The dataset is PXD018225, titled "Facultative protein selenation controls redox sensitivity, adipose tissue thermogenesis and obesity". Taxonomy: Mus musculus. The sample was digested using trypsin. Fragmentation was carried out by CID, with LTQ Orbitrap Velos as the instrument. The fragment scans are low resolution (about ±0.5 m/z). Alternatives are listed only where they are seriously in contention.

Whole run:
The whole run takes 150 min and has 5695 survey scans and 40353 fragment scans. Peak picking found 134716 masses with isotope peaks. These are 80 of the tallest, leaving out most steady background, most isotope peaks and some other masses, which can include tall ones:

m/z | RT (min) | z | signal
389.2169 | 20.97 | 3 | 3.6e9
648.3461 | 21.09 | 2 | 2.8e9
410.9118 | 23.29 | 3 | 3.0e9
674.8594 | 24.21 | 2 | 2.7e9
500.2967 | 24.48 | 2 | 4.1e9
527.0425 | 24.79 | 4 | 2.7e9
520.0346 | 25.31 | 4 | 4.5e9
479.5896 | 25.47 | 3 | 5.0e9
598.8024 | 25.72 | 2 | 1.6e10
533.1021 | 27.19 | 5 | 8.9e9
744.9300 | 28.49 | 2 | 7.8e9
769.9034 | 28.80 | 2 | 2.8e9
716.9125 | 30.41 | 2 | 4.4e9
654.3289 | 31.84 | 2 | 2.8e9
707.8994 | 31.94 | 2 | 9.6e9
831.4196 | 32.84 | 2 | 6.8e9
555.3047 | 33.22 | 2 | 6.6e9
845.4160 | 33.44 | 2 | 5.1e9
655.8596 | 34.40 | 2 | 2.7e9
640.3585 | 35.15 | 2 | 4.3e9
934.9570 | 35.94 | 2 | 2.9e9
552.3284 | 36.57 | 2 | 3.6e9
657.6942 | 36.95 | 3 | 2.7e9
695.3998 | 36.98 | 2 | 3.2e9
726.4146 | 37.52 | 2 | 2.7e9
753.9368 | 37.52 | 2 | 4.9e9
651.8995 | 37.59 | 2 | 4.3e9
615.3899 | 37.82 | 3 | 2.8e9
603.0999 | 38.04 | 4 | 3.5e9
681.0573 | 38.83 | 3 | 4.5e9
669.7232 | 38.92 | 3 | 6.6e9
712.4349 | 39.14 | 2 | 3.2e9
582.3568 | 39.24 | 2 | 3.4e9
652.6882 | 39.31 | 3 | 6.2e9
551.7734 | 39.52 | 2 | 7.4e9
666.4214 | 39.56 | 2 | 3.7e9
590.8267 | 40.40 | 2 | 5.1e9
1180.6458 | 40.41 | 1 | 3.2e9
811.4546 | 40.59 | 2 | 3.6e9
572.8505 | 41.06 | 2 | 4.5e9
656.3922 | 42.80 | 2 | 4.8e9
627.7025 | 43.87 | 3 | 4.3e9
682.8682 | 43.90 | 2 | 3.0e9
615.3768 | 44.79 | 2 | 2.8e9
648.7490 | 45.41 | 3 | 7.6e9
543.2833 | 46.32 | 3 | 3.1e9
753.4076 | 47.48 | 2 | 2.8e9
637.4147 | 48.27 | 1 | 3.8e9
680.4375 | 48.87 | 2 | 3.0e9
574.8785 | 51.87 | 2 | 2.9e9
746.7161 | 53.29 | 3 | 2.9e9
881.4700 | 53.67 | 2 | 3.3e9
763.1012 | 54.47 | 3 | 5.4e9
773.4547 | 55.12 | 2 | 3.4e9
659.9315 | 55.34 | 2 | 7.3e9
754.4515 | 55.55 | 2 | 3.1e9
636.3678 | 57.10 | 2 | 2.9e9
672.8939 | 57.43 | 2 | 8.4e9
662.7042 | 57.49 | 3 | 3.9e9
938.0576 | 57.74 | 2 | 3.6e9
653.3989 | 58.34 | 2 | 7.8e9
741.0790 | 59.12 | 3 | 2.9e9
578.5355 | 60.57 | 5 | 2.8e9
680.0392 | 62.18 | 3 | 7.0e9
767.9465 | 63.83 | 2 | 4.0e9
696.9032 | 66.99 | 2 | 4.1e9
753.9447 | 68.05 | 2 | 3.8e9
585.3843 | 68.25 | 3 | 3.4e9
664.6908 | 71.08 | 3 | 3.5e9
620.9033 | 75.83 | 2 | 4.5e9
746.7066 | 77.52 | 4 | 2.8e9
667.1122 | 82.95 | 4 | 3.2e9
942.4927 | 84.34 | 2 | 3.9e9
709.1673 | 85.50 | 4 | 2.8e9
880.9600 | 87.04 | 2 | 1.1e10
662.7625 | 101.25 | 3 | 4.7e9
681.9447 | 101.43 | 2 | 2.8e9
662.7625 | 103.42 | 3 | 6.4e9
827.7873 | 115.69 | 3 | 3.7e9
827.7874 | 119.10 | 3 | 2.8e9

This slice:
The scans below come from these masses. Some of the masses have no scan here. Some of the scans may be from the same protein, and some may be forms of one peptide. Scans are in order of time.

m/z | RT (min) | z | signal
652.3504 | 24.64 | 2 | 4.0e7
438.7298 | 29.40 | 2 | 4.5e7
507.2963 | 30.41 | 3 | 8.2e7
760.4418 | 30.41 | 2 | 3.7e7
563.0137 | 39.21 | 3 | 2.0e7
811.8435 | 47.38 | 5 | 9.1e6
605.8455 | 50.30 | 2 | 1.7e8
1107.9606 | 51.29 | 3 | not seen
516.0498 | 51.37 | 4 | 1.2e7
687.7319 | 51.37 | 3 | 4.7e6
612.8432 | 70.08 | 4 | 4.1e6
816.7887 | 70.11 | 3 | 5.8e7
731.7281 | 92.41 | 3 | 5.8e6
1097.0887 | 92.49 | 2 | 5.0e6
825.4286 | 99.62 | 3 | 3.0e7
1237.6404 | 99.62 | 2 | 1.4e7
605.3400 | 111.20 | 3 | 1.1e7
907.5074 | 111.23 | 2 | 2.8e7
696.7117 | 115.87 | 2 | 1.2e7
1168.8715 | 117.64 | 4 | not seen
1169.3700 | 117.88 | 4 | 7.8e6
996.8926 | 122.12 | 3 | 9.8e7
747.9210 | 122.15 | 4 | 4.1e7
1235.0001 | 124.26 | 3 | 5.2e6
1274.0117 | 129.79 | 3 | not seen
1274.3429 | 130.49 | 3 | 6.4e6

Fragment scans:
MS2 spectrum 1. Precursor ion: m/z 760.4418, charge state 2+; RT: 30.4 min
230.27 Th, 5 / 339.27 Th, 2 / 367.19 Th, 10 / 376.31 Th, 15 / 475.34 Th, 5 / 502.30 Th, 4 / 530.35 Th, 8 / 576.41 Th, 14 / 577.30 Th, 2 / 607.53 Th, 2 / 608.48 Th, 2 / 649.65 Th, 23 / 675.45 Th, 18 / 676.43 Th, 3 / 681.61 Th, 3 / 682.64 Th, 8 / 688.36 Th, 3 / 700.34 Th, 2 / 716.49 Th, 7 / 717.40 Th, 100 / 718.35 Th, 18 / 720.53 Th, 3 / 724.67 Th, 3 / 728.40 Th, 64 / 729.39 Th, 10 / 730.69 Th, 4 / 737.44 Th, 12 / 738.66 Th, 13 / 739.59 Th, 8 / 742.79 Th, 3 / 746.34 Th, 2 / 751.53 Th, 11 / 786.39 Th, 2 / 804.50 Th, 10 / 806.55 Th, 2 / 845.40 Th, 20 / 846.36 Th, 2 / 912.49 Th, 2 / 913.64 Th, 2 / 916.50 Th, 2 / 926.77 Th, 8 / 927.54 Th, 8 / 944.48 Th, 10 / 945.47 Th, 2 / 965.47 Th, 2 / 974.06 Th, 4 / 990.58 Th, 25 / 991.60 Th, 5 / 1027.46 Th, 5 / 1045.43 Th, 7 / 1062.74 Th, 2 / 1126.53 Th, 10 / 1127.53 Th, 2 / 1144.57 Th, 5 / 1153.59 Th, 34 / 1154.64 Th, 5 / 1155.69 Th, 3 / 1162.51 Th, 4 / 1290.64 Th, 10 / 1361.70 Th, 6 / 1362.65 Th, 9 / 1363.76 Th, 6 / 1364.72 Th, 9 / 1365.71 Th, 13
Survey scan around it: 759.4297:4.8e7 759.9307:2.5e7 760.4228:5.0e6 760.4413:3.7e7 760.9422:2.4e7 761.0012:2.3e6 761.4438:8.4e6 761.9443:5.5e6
Top hit: [TMT6plex]-HYWEVTVK[TMT6plex]
Estimated probability: 0.99
Competing matches: -
What each peak is: {"339.27": "a1", "367.19": "b1", "376.31": "y1", "475.34": "y2", "502.30": "a2", "530.35": "b2", "576.41": "y3", "675.45": "y4", "676.43": "y4 iso1", "688.36": "a3", "716.49": "b3", "751.53": "p-H2O++", "804.50": "y5", "845.40": "b4", "846.36": "b4 iso1", "916.50": "a5", "944.48": "b5", "945.47": "b5 iso1", "990.58": "y6", "991.60": "y6 iso1", "1027.46": "b6-H2O", "1045.43": "b6", "1126.53": "b7-H2O", "1127.53": "b7-H2O iso1", "1144.57": "b7", "1153.59": "y7", "1154.64": "y7 iso1"}

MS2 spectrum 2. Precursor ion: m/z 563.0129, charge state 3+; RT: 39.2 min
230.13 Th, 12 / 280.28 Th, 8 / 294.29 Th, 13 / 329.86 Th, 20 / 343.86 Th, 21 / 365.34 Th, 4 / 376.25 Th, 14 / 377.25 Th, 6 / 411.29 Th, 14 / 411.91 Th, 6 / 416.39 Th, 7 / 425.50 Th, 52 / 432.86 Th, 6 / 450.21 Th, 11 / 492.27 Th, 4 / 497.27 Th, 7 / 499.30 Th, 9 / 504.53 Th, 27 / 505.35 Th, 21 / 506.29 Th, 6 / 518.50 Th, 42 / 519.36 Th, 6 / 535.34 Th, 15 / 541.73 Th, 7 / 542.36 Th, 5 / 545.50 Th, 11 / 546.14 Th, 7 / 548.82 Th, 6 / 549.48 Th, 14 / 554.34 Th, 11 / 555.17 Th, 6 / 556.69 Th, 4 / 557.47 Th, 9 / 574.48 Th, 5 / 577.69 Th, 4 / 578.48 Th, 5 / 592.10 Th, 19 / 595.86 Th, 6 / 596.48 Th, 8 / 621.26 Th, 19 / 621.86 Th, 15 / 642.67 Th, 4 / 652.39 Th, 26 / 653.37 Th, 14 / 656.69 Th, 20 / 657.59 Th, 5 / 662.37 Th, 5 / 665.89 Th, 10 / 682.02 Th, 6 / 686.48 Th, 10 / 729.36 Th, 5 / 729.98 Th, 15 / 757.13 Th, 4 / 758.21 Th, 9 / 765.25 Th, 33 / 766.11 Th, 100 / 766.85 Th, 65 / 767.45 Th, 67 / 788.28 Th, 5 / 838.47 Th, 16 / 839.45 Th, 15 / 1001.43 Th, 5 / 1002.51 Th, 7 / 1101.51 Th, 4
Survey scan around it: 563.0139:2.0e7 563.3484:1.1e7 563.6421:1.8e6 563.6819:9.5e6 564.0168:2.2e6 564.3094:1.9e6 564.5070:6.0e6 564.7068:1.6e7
Top hit: [TMT6plex]-K[TMT6plex]VYWFEK[TMT6plex]
Estimated probability: 0.99
Competing matches: -
What each peak is: {"294.29": "b1++", "343.86": "b2++", "376.25": "y1", "425.50": "b3++", "518.50": "b4++", "592.10": "b5++", "652.39": "y3", "653.37": "y3 iso1", "656.69": "b6++", "686.48": "b2", "838.47": "y4", "1001.43": "y5"}

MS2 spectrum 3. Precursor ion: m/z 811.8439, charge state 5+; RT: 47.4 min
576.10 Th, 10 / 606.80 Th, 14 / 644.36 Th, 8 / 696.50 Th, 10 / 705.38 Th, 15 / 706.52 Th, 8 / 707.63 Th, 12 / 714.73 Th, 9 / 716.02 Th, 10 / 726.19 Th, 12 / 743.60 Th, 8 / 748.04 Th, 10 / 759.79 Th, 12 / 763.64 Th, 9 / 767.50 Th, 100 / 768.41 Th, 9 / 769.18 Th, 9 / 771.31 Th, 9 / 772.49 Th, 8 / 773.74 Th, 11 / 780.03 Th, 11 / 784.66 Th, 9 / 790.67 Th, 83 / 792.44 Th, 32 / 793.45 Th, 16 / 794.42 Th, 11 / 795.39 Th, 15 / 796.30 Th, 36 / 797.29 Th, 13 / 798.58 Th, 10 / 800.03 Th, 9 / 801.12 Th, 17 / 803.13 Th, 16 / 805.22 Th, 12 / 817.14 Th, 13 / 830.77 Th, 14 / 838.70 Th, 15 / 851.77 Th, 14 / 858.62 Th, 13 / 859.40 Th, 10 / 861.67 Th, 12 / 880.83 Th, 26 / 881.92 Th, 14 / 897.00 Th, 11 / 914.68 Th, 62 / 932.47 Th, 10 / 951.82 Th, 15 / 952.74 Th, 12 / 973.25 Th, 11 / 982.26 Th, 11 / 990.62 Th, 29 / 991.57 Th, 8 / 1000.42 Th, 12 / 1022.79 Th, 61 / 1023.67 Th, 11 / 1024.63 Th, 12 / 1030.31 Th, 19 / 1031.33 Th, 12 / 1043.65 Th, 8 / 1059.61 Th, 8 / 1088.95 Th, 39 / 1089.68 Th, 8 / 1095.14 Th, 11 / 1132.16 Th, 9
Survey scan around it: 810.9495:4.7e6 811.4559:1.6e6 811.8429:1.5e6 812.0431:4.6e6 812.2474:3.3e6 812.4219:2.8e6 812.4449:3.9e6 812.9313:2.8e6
Top hit: unassigned

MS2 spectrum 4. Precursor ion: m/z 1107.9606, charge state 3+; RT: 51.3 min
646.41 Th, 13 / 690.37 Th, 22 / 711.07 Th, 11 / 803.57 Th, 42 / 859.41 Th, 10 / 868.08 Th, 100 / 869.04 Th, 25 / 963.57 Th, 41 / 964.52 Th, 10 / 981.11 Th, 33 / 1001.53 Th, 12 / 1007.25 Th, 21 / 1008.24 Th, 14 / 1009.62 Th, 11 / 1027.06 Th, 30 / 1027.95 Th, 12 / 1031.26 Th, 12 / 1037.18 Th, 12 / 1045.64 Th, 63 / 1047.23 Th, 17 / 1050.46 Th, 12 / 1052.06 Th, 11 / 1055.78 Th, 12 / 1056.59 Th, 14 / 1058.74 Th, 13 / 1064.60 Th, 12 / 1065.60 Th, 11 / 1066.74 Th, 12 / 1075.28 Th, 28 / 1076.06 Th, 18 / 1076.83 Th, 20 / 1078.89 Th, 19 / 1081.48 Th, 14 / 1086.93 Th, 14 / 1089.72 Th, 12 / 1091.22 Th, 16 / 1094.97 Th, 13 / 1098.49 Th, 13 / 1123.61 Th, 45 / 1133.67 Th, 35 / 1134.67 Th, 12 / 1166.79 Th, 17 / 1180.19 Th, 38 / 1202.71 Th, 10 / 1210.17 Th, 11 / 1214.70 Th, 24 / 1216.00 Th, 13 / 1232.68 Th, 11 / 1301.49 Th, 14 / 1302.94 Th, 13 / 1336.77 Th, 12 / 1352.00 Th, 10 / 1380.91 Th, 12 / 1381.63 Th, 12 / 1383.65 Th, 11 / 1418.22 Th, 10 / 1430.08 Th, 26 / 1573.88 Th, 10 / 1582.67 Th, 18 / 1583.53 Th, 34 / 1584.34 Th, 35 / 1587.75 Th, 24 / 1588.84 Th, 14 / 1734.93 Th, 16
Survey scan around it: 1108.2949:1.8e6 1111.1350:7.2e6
Top hit: [TMT6plex]-K[TMT6plex]AFK[TMT6plex]EEGQEPEEVGISWGAVSK[TMT6plex]
Estimated probability: 0.99
Competing matches: -
What each peak is: {"646.41": "b5++", "690.37": "y5", "711.07": "b6++", "803.57": "b8++", "868.08": "b9++", "963.57": "y7", "964.52": "y7 iso1", "981.11": "b11++", "1045.64": "b12++", "1076.83": "y8", "1094.97": "b13++", "1123.61": "b14++", "1133.67": "y9", "1134.67": "y9 iso1", "1180.19": "b15++", "1214.70": "y10-H2O or b16-H2O++", "1232.68": "y10", "1380.91": "b19++", "1587.75": "y13", "1588.84": "y13 iso1", "1734.93": "b9"}

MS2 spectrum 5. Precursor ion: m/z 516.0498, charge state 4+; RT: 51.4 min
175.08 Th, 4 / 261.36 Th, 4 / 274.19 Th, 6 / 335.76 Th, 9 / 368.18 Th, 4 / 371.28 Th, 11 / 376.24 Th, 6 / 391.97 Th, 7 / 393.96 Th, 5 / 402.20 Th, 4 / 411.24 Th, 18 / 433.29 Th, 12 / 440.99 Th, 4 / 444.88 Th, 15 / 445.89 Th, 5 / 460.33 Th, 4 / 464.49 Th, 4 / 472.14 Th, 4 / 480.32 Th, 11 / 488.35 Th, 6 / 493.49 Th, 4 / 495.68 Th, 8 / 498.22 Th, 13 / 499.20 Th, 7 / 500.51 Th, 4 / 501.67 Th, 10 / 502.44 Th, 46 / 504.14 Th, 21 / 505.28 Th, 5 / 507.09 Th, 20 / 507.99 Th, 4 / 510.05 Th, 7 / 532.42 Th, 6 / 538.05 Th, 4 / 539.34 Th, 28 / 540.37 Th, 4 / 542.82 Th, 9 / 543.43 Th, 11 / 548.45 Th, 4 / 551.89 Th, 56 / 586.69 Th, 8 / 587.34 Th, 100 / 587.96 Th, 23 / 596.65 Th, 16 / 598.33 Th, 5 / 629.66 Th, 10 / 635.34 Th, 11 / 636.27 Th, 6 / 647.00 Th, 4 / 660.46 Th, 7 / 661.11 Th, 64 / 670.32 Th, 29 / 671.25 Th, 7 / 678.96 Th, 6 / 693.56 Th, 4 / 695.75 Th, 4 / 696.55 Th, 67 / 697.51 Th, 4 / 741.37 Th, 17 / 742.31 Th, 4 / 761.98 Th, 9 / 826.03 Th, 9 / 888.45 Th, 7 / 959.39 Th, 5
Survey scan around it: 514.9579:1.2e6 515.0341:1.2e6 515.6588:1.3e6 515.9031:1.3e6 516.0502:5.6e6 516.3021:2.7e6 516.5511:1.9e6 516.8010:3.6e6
Top hit: [TMT6plex]-SK[TMT6plex]ESLVAFAMQHVR
Estimated probability: 0.99
Competing matches: -
What each peak is: {"175.08": "y1", "274.19": "y2", "335.76": "y5++", "371.28": "y6++", "411.24": "y3", "444.88": "y7++", "480.32": "y8++", "502.44": "b5++", "539.34": "y4", "540.37": "y4 iso1", "551.89": "b6++", "587.34": "b7++", "629.66": "y11++ or b13+++", "661.11": "b8++", "670.32": "y5", "671.25": "y5 iso1", "696.55": "b9++", "741.37": "y6", "742.31": "y6 iso1", "761.98": "b10++", "826.03": "b11++", "888.45": "y7", "959.39": "y8"}

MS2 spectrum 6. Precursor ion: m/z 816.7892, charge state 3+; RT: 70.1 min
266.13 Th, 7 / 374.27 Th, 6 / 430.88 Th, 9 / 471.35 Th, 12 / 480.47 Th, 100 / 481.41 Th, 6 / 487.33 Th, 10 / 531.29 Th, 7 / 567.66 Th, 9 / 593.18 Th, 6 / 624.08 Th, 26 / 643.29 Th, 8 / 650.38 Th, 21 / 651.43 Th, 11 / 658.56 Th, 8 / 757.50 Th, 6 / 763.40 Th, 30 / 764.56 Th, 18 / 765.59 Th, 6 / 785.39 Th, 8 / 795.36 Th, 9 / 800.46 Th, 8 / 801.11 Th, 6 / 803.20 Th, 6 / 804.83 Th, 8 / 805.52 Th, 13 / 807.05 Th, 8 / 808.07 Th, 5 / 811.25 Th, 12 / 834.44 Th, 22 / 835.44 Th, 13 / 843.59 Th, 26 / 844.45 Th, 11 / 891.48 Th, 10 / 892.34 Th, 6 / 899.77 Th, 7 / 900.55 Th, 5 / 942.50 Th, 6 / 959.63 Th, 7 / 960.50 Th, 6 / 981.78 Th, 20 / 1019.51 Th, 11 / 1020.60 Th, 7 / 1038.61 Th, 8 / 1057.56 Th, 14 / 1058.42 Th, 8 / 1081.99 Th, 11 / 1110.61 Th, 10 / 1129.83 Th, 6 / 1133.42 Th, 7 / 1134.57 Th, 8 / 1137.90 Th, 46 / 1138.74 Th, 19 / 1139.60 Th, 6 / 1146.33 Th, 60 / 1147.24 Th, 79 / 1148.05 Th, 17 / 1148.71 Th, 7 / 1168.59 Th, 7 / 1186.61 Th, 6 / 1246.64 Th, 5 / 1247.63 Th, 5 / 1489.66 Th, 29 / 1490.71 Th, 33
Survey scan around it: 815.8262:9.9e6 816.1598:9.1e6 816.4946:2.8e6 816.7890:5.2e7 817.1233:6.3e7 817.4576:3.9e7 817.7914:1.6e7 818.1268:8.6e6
Top hit: [TMT6plex]-GSIYLAGQNLQDVSLESLRR
Estimated probability: 0.99
Competing matches: -
What each peak is: {"266.13": "y4++", "374.27": "b2", "430.88": "y7++", "480.47": "y8++", "487.33": "b3", "531.29": "y4", "624.08": "b10++", "643.29": "y5-NH3", "650.38": "b4", "651.43": "b4 iso1", "658.56": "y11++", "763.40": "b5", "764.56": "b5 iso1", "795.36": "b13++", "834.44": "b6", "835.44": "b6 iso1", "843.59": "y15++", "891.48": "b7", "892.34": "b7 iso1", "942.50": "y8-NH3", "981.78": "y17++", "1019.51": "b8", "1020.60": "b8 iso1", "1057.56": "y9-NH3", "1058.42": "y9-NH3 iso1", "1081.99": "y19++", "1133.42": "b9", "1137.90": "b19++", "1246.64": "b10", "1247.63": "b10 iso1", "1489.66": "b12", "1490.71": "b12 iso1"}

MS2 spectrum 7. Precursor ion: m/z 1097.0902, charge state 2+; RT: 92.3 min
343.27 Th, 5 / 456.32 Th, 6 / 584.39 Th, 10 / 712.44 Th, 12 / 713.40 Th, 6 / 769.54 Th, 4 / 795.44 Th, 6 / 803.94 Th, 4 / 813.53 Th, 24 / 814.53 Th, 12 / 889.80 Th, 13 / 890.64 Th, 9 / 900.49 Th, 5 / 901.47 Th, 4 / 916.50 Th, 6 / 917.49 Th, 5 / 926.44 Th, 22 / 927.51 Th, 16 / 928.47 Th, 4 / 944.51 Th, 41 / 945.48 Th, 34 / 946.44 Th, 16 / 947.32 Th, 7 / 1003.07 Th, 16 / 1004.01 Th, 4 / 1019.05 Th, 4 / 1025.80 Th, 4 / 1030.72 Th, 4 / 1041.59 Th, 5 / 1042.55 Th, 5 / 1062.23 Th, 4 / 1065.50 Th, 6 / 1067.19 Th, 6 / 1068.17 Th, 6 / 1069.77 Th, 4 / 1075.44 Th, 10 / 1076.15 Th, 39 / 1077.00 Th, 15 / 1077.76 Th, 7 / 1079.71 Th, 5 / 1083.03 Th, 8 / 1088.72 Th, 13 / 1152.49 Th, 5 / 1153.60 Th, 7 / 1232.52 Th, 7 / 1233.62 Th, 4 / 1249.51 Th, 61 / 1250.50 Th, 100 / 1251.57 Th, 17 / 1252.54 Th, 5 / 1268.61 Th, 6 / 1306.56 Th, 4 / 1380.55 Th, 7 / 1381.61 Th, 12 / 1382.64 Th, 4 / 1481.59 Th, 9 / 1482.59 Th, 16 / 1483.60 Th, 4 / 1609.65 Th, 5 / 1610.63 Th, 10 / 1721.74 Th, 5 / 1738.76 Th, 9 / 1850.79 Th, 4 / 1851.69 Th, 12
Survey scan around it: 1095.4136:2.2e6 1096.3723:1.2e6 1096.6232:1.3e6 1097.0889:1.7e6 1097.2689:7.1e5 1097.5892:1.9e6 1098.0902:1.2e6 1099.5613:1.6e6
Top hit: [TMT6plex]-ILQQTMPPEQSFFLER
Estimated probability: 0.99
Competing matches: -
What each peak is: {"343.27": "b1", "456.32": "b2", "584.39": "b3", "712.44": "b4", "713.40": "b4 iso1", "795.44": "b5-H2O", "813.53": "b5", "814.53": "b5 iso1", "916.50": "a6", "926.44": "y7", "944.51": "b6", "1041.59": "b7", "1152.49": "y9", "1232.52": "y10-NH3", "1233.62": "y10-NH3 iso1", "1249.51": "y10", "1380.55": "y11", "1481.59": "y12", "1609.65": "y13", "1850.79": "y15"}

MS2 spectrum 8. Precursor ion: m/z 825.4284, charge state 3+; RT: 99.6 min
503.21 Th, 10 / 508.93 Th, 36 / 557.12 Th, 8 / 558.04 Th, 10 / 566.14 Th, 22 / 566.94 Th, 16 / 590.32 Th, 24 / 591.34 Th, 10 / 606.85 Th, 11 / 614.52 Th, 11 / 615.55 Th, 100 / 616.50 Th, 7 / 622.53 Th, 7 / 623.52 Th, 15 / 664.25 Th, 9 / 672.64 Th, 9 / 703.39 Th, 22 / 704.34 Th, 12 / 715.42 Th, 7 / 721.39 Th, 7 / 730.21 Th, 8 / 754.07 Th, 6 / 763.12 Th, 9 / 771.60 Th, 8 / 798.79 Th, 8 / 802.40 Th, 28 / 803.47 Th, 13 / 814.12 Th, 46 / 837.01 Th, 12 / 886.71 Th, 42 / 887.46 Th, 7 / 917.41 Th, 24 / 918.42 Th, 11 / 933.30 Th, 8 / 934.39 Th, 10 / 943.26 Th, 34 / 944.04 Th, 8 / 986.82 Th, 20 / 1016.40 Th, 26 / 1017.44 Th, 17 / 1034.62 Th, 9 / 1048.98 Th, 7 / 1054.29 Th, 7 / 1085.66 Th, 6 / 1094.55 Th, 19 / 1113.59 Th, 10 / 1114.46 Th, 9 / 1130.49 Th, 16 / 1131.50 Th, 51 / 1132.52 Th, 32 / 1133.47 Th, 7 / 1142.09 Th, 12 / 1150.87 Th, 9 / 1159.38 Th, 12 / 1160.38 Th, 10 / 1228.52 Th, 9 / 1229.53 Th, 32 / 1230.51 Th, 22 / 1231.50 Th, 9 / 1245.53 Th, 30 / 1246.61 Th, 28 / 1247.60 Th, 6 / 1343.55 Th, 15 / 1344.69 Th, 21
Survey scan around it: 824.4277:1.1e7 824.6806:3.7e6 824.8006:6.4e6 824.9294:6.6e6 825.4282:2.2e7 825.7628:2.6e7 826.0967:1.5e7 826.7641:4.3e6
Top hit: [TMT6plex]-ASC[Nethylmaleimide]VSDVNVNPTMVISNTLR
Estimated probability: 0.99
Competing matches: -
What each peak is: {"503.21": "y4", "508.93": "b7++", "590.32": "y5", "591.34": "y5 iso1", "623.52": "y11++", "672.64": "b10++ or y12++", "703.39": "y6", "704.34": "y6 iso1", "715.42": "b4", "771.60": "b12++", "802.40": "y7", "803.47": "y7 iso1", "837.01": "y15++ or b13++", "886.71": "b14++", "917.41": "b6", "918.42": "b6 iso1", "943.26": "b15++", "1016.40": "b7", "1034.62": "y9 or b17-H2O++", "1113.59": "y10-H2O or b8-NH3", "1130.49": "b8", "1131.50": "y10", "1132.52": "y10 iso1", "1229.53": "b9", "1230.51": "b9 iso1", "1245.53": "y11", "1246.61": "y11 iso1", "1343.55": "b10", "1344.69": "y12"}

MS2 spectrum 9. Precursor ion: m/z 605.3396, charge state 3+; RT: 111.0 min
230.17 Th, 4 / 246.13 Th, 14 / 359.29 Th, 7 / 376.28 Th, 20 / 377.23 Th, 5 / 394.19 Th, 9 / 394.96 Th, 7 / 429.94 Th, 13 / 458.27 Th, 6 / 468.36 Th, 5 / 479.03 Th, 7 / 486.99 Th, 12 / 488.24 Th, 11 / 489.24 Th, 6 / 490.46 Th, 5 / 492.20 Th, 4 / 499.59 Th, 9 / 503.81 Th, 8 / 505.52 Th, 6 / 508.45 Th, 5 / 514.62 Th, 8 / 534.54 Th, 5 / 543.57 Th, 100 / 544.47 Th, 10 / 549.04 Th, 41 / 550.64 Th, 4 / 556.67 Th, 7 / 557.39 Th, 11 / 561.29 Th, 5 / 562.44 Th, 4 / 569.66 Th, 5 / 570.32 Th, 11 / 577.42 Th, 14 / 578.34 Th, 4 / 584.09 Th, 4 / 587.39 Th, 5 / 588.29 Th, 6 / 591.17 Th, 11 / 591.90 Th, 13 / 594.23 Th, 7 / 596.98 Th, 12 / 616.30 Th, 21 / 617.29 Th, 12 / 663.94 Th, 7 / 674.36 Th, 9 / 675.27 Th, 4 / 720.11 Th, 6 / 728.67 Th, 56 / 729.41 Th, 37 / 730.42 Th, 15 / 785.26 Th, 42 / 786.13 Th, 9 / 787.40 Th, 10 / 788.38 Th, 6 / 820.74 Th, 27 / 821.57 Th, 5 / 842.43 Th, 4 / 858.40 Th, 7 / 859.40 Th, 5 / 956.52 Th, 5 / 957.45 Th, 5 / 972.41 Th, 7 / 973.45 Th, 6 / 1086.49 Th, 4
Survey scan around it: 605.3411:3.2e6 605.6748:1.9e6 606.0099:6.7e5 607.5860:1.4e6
Top hit: [TMT6plex]-TGGGDGLANLLQELAR
Estimated probability: 0.99
Competing matches: -
What each peak is: {"246.13": "y2", "359.29": "y3", "394.19": "b7++", "429.94": "b8++", "486.99": "b9++", "488.24": "y4", "543.57": "b10++", "616.30": "y5", "663.94": "b12++", "674.36": "b6", "675.27": "b6 iso1", "728.67": "b13++", "729.41": "y6", "730.42": "y6 iso1", "785.26": "b14++", "787.40": "b7", "788.38": "b7 iso1", "820.74": "b15++", "842.43": "y7", "858.40": "b8", "956.52": "y8", "972.41": "b9"}

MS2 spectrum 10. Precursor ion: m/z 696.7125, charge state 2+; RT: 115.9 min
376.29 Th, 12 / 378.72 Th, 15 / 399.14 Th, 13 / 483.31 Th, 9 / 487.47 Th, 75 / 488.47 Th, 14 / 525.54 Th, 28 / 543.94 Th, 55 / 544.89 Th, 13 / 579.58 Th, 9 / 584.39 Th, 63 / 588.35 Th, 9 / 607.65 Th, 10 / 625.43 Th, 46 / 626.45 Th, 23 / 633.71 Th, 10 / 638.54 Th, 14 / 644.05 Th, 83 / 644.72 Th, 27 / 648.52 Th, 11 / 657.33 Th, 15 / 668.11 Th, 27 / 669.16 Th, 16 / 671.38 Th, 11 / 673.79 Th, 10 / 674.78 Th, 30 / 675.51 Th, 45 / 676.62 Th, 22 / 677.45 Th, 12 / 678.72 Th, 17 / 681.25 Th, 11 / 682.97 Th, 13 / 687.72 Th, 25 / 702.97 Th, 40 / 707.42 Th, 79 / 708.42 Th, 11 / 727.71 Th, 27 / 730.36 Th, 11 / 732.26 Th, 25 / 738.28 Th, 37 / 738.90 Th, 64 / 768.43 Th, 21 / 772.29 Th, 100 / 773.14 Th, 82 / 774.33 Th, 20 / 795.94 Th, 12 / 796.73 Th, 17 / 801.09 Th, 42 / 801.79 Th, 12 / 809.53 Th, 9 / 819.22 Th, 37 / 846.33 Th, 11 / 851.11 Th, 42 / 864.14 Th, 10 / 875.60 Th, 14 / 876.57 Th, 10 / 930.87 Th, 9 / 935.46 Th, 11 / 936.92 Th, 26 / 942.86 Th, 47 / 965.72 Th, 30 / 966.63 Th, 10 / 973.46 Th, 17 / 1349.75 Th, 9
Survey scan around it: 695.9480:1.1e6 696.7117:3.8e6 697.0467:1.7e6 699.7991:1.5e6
Top hit: not identified

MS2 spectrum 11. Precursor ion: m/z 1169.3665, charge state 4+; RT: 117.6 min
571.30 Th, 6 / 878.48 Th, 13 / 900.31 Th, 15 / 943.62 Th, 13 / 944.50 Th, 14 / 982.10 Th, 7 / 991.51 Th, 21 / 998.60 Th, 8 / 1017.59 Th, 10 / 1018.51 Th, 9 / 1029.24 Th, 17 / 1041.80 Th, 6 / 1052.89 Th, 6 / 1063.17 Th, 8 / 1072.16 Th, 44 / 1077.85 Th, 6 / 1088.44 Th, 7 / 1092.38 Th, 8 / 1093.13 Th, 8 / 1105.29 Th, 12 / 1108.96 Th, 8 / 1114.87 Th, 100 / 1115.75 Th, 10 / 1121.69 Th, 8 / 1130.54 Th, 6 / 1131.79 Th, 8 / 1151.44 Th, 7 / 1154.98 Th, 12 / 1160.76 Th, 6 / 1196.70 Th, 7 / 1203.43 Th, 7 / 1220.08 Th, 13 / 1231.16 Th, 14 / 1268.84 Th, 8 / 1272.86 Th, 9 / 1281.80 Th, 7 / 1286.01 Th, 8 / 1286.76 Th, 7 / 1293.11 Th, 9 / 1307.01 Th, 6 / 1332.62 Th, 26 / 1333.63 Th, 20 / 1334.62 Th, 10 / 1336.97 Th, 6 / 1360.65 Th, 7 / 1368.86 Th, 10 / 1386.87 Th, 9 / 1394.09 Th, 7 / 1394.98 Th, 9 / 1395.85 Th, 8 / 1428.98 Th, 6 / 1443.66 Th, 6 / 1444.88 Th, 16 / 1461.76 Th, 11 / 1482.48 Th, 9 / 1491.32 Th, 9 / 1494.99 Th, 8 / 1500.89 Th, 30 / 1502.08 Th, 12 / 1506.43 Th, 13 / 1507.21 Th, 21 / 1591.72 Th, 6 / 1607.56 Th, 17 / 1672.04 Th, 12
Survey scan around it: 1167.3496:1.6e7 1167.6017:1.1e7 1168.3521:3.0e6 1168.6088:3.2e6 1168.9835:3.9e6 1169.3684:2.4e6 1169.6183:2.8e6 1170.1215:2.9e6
Top hit: [TMT6plex]-ILDILGETC[Nethylmaleimide]K[TMT6plex]SEPVK[TMT6plex]EEGSELEQPFAQATSSVGPDR via the M+2 peak
Estimated probability: 0.65
Competing matches: [TMT6plex]-ILDILGETC[Nethylmaleimide]K[TMT6plex]SEPVK[TMT6plex]EEGSELEQ[Deamidated]PFAQATSSVGPDR via the M+1 peak (0.15)
What each peak is, taking the likeliest candidate: {"571.30": "b3", "943.62": "b12++", "1017.59": "y10", "1041.80": "b14++", "1052.89": "y20++", "1088.44": "y11", "1332.62": "y13", "1333.63": "y13 iso1", "1368.86": "b18-H2O++", "1394.09": "y24++", "1443.66": "y14-NH3", "1672.04": "y27-H2O++"}

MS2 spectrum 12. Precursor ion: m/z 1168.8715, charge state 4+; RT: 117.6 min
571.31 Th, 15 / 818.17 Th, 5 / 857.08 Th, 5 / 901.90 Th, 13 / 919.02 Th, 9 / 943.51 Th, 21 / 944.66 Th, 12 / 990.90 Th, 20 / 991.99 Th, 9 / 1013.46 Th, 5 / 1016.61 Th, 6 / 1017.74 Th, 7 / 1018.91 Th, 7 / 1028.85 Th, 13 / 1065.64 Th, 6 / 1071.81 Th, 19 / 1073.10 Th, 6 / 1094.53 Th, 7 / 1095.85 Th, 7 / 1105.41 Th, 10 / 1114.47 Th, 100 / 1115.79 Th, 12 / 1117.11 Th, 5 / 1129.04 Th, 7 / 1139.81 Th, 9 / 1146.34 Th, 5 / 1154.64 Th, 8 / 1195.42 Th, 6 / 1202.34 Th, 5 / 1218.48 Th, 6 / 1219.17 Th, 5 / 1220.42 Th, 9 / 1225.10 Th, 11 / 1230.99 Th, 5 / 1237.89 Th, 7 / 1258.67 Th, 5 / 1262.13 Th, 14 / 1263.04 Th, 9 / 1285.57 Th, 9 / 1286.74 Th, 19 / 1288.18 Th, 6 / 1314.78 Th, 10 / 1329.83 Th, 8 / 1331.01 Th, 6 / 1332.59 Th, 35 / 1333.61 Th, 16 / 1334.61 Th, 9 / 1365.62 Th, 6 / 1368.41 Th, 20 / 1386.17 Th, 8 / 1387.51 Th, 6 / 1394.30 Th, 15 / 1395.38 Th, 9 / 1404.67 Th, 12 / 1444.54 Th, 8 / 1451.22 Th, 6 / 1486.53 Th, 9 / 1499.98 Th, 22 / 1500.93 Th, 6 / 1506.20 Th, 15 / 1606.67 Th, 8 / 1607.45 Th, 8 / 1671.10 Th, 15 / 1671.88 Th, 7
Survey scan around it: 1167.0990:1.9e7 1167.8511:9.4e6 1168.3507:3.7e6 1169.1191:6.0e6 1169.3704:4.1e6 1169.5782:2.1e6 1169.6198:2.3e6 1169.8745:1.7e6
Top hit: [TMT6plex]-ILDILGETC[Nethylmaleimide]K[TMT6plex]SEPVK[TMT6plex]EEGSELEQPFAQATSSVGPDR
Estimated probability: 0.99
Competing matches: -
What each peak is: {"571.31": "b3", "919.02": "b18+++", "943.51": "b12++", "990.90": "b20+++", "1028.85": "b21+++", "1071.81": "b22+++", "1114.47": "b23+++", "1218.48": "y12-NH3", "1220.42": "b15++", "1262.13": "b27+++", "1314.78": "y13-H2O", "1332.59": "y13", "1333.61": "y13 iso1", "1394.30": "y24++", "1671.10": "b23++"}

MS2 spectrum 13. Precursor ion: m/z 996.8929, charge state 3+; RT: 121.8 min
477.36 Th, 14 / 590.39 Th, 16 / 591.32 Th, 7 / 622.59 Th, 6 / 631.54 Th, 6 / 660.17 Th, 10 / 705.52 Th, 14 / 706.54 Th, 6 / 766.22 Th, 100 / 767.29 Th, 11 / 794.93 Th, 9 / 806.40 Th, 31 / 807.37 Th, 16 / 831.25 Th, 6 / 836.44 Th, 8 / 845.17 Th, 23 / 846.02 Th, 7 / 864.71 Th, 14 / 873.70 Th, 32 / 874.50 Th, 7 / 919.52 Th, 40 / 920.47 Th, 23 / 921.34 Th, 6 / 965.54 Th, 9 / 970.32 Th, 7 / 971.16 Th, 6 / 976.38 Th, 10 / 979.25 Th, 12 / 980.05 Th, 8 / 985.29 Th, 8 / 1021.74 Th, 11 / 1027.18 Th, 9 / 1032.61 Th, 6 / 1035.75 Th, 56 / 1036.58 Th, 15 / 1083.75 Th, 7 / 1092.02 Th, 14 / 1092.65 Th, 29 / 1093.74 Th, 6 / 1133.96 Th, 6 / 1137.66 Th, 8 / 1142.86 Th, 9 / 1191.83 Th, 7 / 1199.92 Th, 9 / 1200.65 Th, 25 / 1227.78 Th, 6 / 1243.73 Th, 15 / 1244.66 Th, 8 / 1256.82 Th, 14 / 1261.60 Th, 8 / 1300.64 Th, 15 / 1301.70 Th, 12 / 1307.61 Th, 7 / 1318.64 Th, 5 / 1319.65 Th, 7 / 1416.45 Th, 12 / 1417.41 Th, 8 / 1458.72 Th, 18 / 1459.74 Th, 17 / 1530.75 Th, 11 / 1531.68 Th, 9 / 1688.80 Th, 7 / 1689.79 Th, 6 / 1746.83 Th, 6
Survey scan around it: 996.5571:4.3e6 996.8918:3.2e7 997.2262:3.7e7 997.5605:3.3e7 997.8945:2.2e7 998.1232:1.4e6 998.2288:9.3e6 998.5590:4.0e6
Top hit: [TMT6plex]-K[TMT6plex]IWC[Nethylmaleimide]FGPDGTGPNILTDITK[TMT6plex]
Estimated probability: 0.99
Competing matches: -
What each peak is: {"477.36": "y2", "590.39": "y3", "591.32": "y3 iso1", "631.54": "b5++", "660.17": "b6++", "705.52": "y4", "706.54": "y4 iso1", "766.22": "b8++", "806.40": "y5", "807.37": "y5 iso1", "845.17": "b10++", "864.71": "y15++ or b11-H2O++", "873.70": "b11++", "919.52": "y6", "920.47": "y6 iso1", "979.25": "b13++", "1032.61": "y7", "1035.75": "b14++", "1092.02": "b15++", "1142.86": "b16++", "1199.92": "b17++", "1243.73": "y9", "1244.66": "y9 iso1", "1256.82": "b18++", "1261.60": "b5", "1300.64": "y10 or b6-H2O", "1318.64": "b6", "1458.72": "y12", "1459.74": "y12 iso1", "1530.75": "b8", "1531.68": "b8 iso1", "1688.80": "b10", "1689.79": "b10 iso1"}

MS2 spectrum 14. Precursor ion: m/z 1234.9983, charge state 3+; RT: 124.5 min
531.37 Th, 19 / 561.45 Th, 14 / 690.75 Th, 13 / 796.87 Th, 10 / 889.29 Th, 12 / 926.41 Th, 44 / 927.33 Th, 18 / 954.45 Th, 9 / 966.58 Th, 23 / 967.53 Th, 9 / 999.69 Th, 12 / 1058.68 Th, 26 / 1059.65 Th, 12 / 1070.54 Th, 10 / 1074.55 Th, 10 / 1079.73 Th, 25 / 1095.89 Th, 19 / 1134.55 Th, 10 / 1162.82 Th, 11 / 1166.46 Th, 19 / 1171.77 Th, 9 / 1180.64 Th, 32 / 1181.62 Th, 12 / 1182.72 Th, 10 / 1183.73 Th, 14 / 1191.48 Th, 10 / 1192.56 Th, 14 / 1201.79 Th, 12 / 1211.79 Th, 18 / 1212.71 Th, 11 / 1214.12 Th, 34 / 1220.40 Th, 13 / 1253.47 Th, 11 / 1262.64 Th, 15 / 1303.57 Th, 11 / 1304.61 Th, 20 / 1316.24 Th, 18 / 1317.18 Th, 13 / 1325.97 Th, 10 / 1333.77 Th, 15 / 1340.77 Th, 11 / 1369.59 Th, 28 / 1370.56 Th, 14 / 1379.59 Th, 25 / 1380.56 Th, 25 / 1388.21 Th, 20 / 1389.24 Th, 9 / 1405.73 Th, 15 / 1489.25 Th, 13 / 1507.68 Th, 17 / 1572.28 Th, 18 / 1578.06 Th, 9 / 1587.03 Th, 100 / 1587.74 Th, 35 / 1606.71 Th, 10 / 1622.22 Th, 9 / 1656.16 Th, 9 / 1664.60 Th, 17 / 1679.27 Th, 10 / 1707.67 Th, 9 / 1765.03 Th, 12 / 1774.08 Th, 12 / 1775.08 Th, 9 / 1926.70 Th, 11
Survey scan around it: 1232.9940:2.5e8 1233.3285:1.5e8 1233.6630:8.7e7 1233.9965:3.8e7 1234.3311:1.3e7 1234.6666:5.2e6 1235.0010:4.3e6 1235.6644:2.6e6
Top hit: [TMT6plex]-VMAPPLQITPQTATVAFDNVHFEYIEGQK[TMT6plex]
Estimated probability: 0.99
Competing matches: -
What each peak is: {"531.37": "b3", "561.45": "y3", "966.58": "y6 or b7", "1079.73": "b8", "1162.82": "b20++ or b9-H2O", "1180.64": "b9", "1181.62": "b9 iso1", "1262.64": "y20++", "1304.61": "b22++", "1369.59": "y22++ or b23++", "1379.59": "y9", "1380.56": "y9 iso1", "1405.73": "b11", "1507.68": "b25++", "1572.28": "b26++", "1578.06": "b13 or y26-H2O++", "1587.03": "y26++", "1622.22": "y27++", "1664.60": "b28++", "1707.67": "y12"}

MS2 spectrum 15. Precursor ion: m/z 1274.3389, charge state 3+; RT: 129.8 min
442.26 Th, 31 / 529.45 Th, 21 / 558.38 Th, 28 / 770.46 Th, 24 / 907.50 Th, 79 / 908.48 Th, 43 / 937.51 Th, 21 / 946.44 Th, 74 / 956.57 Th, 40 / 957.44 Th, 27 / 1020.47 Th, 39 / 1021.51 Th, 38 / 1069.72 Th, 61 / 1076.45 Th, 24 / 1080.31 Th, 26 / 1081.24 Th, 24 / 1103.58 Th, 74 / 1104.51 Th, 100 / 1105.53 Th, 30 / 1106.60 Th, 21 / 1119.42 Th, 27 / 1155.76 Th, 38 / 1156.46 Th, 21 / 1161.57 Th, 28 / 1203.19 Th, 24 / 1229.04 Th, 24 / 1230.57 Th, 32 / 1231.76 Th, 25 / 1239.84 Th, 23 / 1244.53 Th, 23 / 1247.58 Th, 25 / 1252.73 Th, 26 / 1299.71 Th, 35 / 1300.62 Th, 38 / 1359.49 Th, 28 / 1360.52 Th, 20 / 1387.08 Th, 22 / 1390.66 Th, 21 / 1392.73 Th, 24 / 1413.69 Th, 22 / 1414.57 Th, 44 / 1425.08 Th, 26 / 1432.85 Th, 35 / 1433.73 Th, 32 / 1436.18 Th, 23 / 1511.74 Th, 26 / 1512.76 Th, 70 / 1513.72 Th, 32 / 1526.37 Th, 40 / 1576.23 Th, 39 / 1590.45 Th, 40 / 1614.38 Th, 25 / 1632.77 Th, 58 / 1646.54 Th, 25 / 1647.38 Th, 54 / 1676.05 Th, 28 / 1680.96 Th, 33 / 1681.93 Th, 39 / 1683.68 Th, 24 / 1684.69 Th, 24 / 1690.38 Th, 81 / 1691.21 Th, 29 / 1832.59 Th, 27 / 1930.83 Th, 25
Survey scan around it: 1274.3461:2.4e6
Top hit: [TMT6plex]-QLSPTEAFPVLVGDMDNSGSLN[Deamidated]AQVIHQLSPGLR
Estimated probability: 0.45
Competing matches: [TMT6plex]-QLSPTEAFPVLVGDMDNSGSLNAQ[Deamidated]VIHQLSPGLR (0.30); [TMT6plex]-QLSPTEAFPVLVGDMDN[Deamidated]SGSLNAQVIHQLSPGLR (0.10)
What each peak is, taking the likeliest candidate: {"442.26": "y4", "529.45": "y5", "558.38": "b3", "770.46": "y7", "907.50": "y8", "908.48": "y8 iso1", "937.51": "y18-H2O++", "946.44": "y18++", "956.57": "b7", "957.44": "b7 iso1", "1020.47": "y9", "1069.72": "y20++", "1103.58": "b8", "1155.76": "y22++", "1247.58": "y11", "1299.71": "b10", "1359.49": "y26++", "1511.74": "b12", "1526.37": "b27++", "1590.45": "b28++", "1632.77": "y31++", "1676.05": "y32++", "1690.38": "b30++"}

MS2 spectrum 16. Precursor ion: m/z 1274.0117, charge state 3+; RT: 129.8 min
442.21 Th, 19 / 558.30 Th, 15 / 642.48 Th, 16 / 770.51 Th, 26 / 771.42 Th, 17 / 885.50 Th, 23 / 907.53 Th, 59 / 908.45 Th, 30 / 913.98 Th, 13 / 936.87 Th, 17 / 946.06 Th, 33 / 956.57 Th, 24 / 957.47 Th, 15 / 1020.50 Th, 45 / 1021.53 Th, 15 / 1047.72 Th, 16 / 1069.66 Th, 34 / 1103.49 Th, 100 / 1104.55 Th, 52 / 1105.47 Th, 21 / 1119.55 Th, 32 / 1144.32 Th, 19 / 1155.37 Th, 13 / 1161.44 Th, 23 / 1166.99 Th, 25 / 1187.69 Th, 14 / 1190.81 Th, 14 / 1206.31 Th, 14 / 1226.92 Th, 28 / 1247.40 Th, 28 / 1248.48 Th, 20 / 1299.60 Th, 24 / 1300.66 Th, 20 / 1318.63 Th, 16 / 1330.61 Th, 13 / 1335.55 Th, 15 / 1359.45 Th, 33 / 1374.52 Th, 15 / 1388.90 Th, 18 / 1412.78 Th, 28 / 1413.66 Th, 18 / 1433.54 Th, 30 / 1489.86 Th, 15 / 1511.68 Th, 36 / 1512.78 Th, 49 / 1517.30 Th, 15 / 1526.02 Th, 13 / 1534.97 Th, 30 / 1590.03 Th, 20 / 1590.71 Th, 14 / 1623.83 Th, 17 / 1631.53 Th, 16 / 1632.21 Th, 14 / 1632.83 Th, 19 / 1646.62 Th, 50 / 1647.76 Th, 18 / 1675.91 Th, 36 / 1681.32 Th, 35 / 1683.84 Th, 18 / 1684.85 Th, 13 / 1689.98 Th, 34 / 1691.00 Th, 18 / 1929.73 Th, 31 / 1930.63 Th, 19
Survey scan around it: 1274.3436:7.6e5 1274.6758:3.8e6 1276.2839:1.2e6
Top hit: [TMT6plex]-QLSPTEAFPVLVGDMDNSGSLNAQVIHQLSPGLR
Estimated probability: 0.99
Competing matches: -
What each peak is: {"442.21": "y4", "558.30": "b3", "642.48": "y6", "770.51": "y7 or y22+++", "885.50": "b6", "907.53": "y8", "908.45": "y8 iso1", "936.87": "y18-H2O++", "946.06": "y18++", "956.57": "b7", "957.47": "b7 iso1", "1020.50": "y9", "1021.53": "y9 iso1", "1103.49": "b8", "1104.55": "b8 iso1", "1119.55": "y10", "1247.40": "y11", "1248.48": "y11 iso1", "1299.60": "b10", "1300.66": "b10 iso1", "1318.63": "y12", "1359.45": "y26++", "1412.78": "b11", "1413.66": "b11 iso1", "1511.68": "b12", "1526.02": "b27++", "1590.03": "b28++", "1632.21": "y31++", "1632.83": "y15", "1646.62": "b29++", "1683.84": "b14", "1684.85": "b14 iso1", "1689.98": "y16 or b30++", "1929.73": "b16", "1930.63": "b16 iso1"}

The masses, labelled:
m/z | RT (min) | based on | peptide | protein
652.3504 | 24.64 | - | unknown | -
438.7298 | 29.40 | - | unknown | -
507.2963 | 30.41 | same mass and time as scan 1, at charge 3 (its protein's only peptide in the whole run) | [TMT6plex]-HYWEVTVK[TMT6plex] | Spryd4 (rests on one peptide)
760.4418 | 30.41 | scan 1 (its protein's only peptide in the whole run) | [TMT6plex]-HYWEVTVK[TMT6plex] | Spryd4 (rests on one peptide)
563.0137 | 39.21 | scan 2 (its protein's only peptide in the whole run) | [TMT6plex]-K[TMT6plex]VYWFEK[TMT6plex] | Nemf (rests on one peptide)
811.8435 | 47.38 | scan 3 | unknown | -
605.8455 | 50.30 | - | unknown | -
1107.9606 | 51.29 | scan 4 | [TMT6plex]-K[TMT6plex]AFK[TMT6plex]EEGQEPEEVGISWGAVSK[TMT6plex] | Safb2
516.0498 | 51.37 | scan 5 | [TMT6plex]-SK[TMT6plex]ESLVAFAMQHVR | Dnajc10
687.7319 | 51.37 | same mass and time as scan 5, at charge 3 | [TMT6plex]-SK[TMT6plex]ESLVAFAMQHVR | Dnajc10
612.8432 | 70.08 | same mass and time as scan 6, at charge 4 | [TMT6plex]-GSIYLAGQNLQDVSLESLRR | Abcb7
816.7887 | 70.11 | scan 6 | [TMT6plex]-GSIYLAGQNLQDVSLESLRR | Abcb7
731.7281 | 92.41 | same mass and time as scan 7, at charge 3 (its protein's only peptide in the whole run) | [TMT6plex]-ILQQTMPPEQSFFLER | Mgme1 (rests on one peptide)
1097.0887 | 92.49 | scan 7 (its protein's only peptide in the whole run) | [TMT6plex]-ILQQTMPPEQSFFLER | Mgme1 (rests on one peptide)
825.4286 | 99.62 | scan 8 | [TMT6plex]-ASC[Nethylmaleimide]VSDVNVNPTMVISNTLR | Ifi204
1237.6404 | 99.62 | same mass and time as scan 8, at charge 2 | [TMT6plex]-ASC[Nethylmaleimide]VSDVNVNPTMVISNTLR | Ifi204
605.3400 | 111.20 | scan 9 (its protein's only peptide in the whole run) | [TMT6plex]-TGGGDGLANLLQELAR | Ap5b1 (rests on one peptide)
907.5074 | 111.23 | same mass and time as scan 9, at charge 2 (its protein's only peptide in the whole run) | [TMT6plex]-TGGGDGLANLLQELAR | Ap5b1 (rests on one peptide)
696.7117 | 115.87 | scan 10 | unknown | -
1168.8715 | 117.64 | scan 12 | [TMT6plex]-ILDILGETC[Nethylmaleimide]K[TMT6plex]SEPVK[TMT6plex]EEGSELEQPFAQATSSVGPDR | Safb2 (or a close relative)
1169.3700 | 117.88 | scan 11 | [TMT6plex]-ILDILGETC[Nethylmaleimide]K[TMT6plex]SEPVK[TMT6plex]EEGSELEQPFAQATSSVGPDR via the M+2 peak (uncertain) | Safb2 (or a close relative)
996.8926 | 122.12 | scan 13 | [TMT6plex]-K[TMT6plex]IWC[Nethylmaleimide]FGPDGTGPNILTDITK[TMT6plex] | Eef2
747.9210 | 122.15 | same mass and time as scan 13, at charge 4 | [TMT6plex]-K[TMT6plex]IWC[Nethylmaleimide]FGPDGTGPNILTDITK[TMT6plex] | Eef2
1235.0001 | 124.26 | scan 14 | [TMT6plex]-VMAPPLQITPQTATVAFDNVHFEYIEGQK[TMT6plex] | Abcb7
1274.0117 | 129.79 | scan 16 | [TMT6plex]-QLSPTEAFPVLVGDMDNSGSLNAQVIHQLSPGLR | Tomm40
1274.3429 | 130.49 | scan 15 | [TMT6plex]-QLSPTEAFPVLVGDMDNSGSLN[Deamidated]AQVIHQLSPGLR (site uncertain) | Tomm40

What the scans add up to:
- Scans 4, 11 and 12: 2 peptides of Scaffold attachment factor B2 (Safb2, Q80YR5). These scans cover residues 57-78 and 211-246 of its 991 residues. 1 of the peptides could also come from a close relative.
- Scans 6 and 14: 2 peptides of Iron-sulfur clusters transporter ABCB7, mitochondrial (Abcb7, Q61102). These scans cover residues 458-486 and 527-546 of its 752 residues.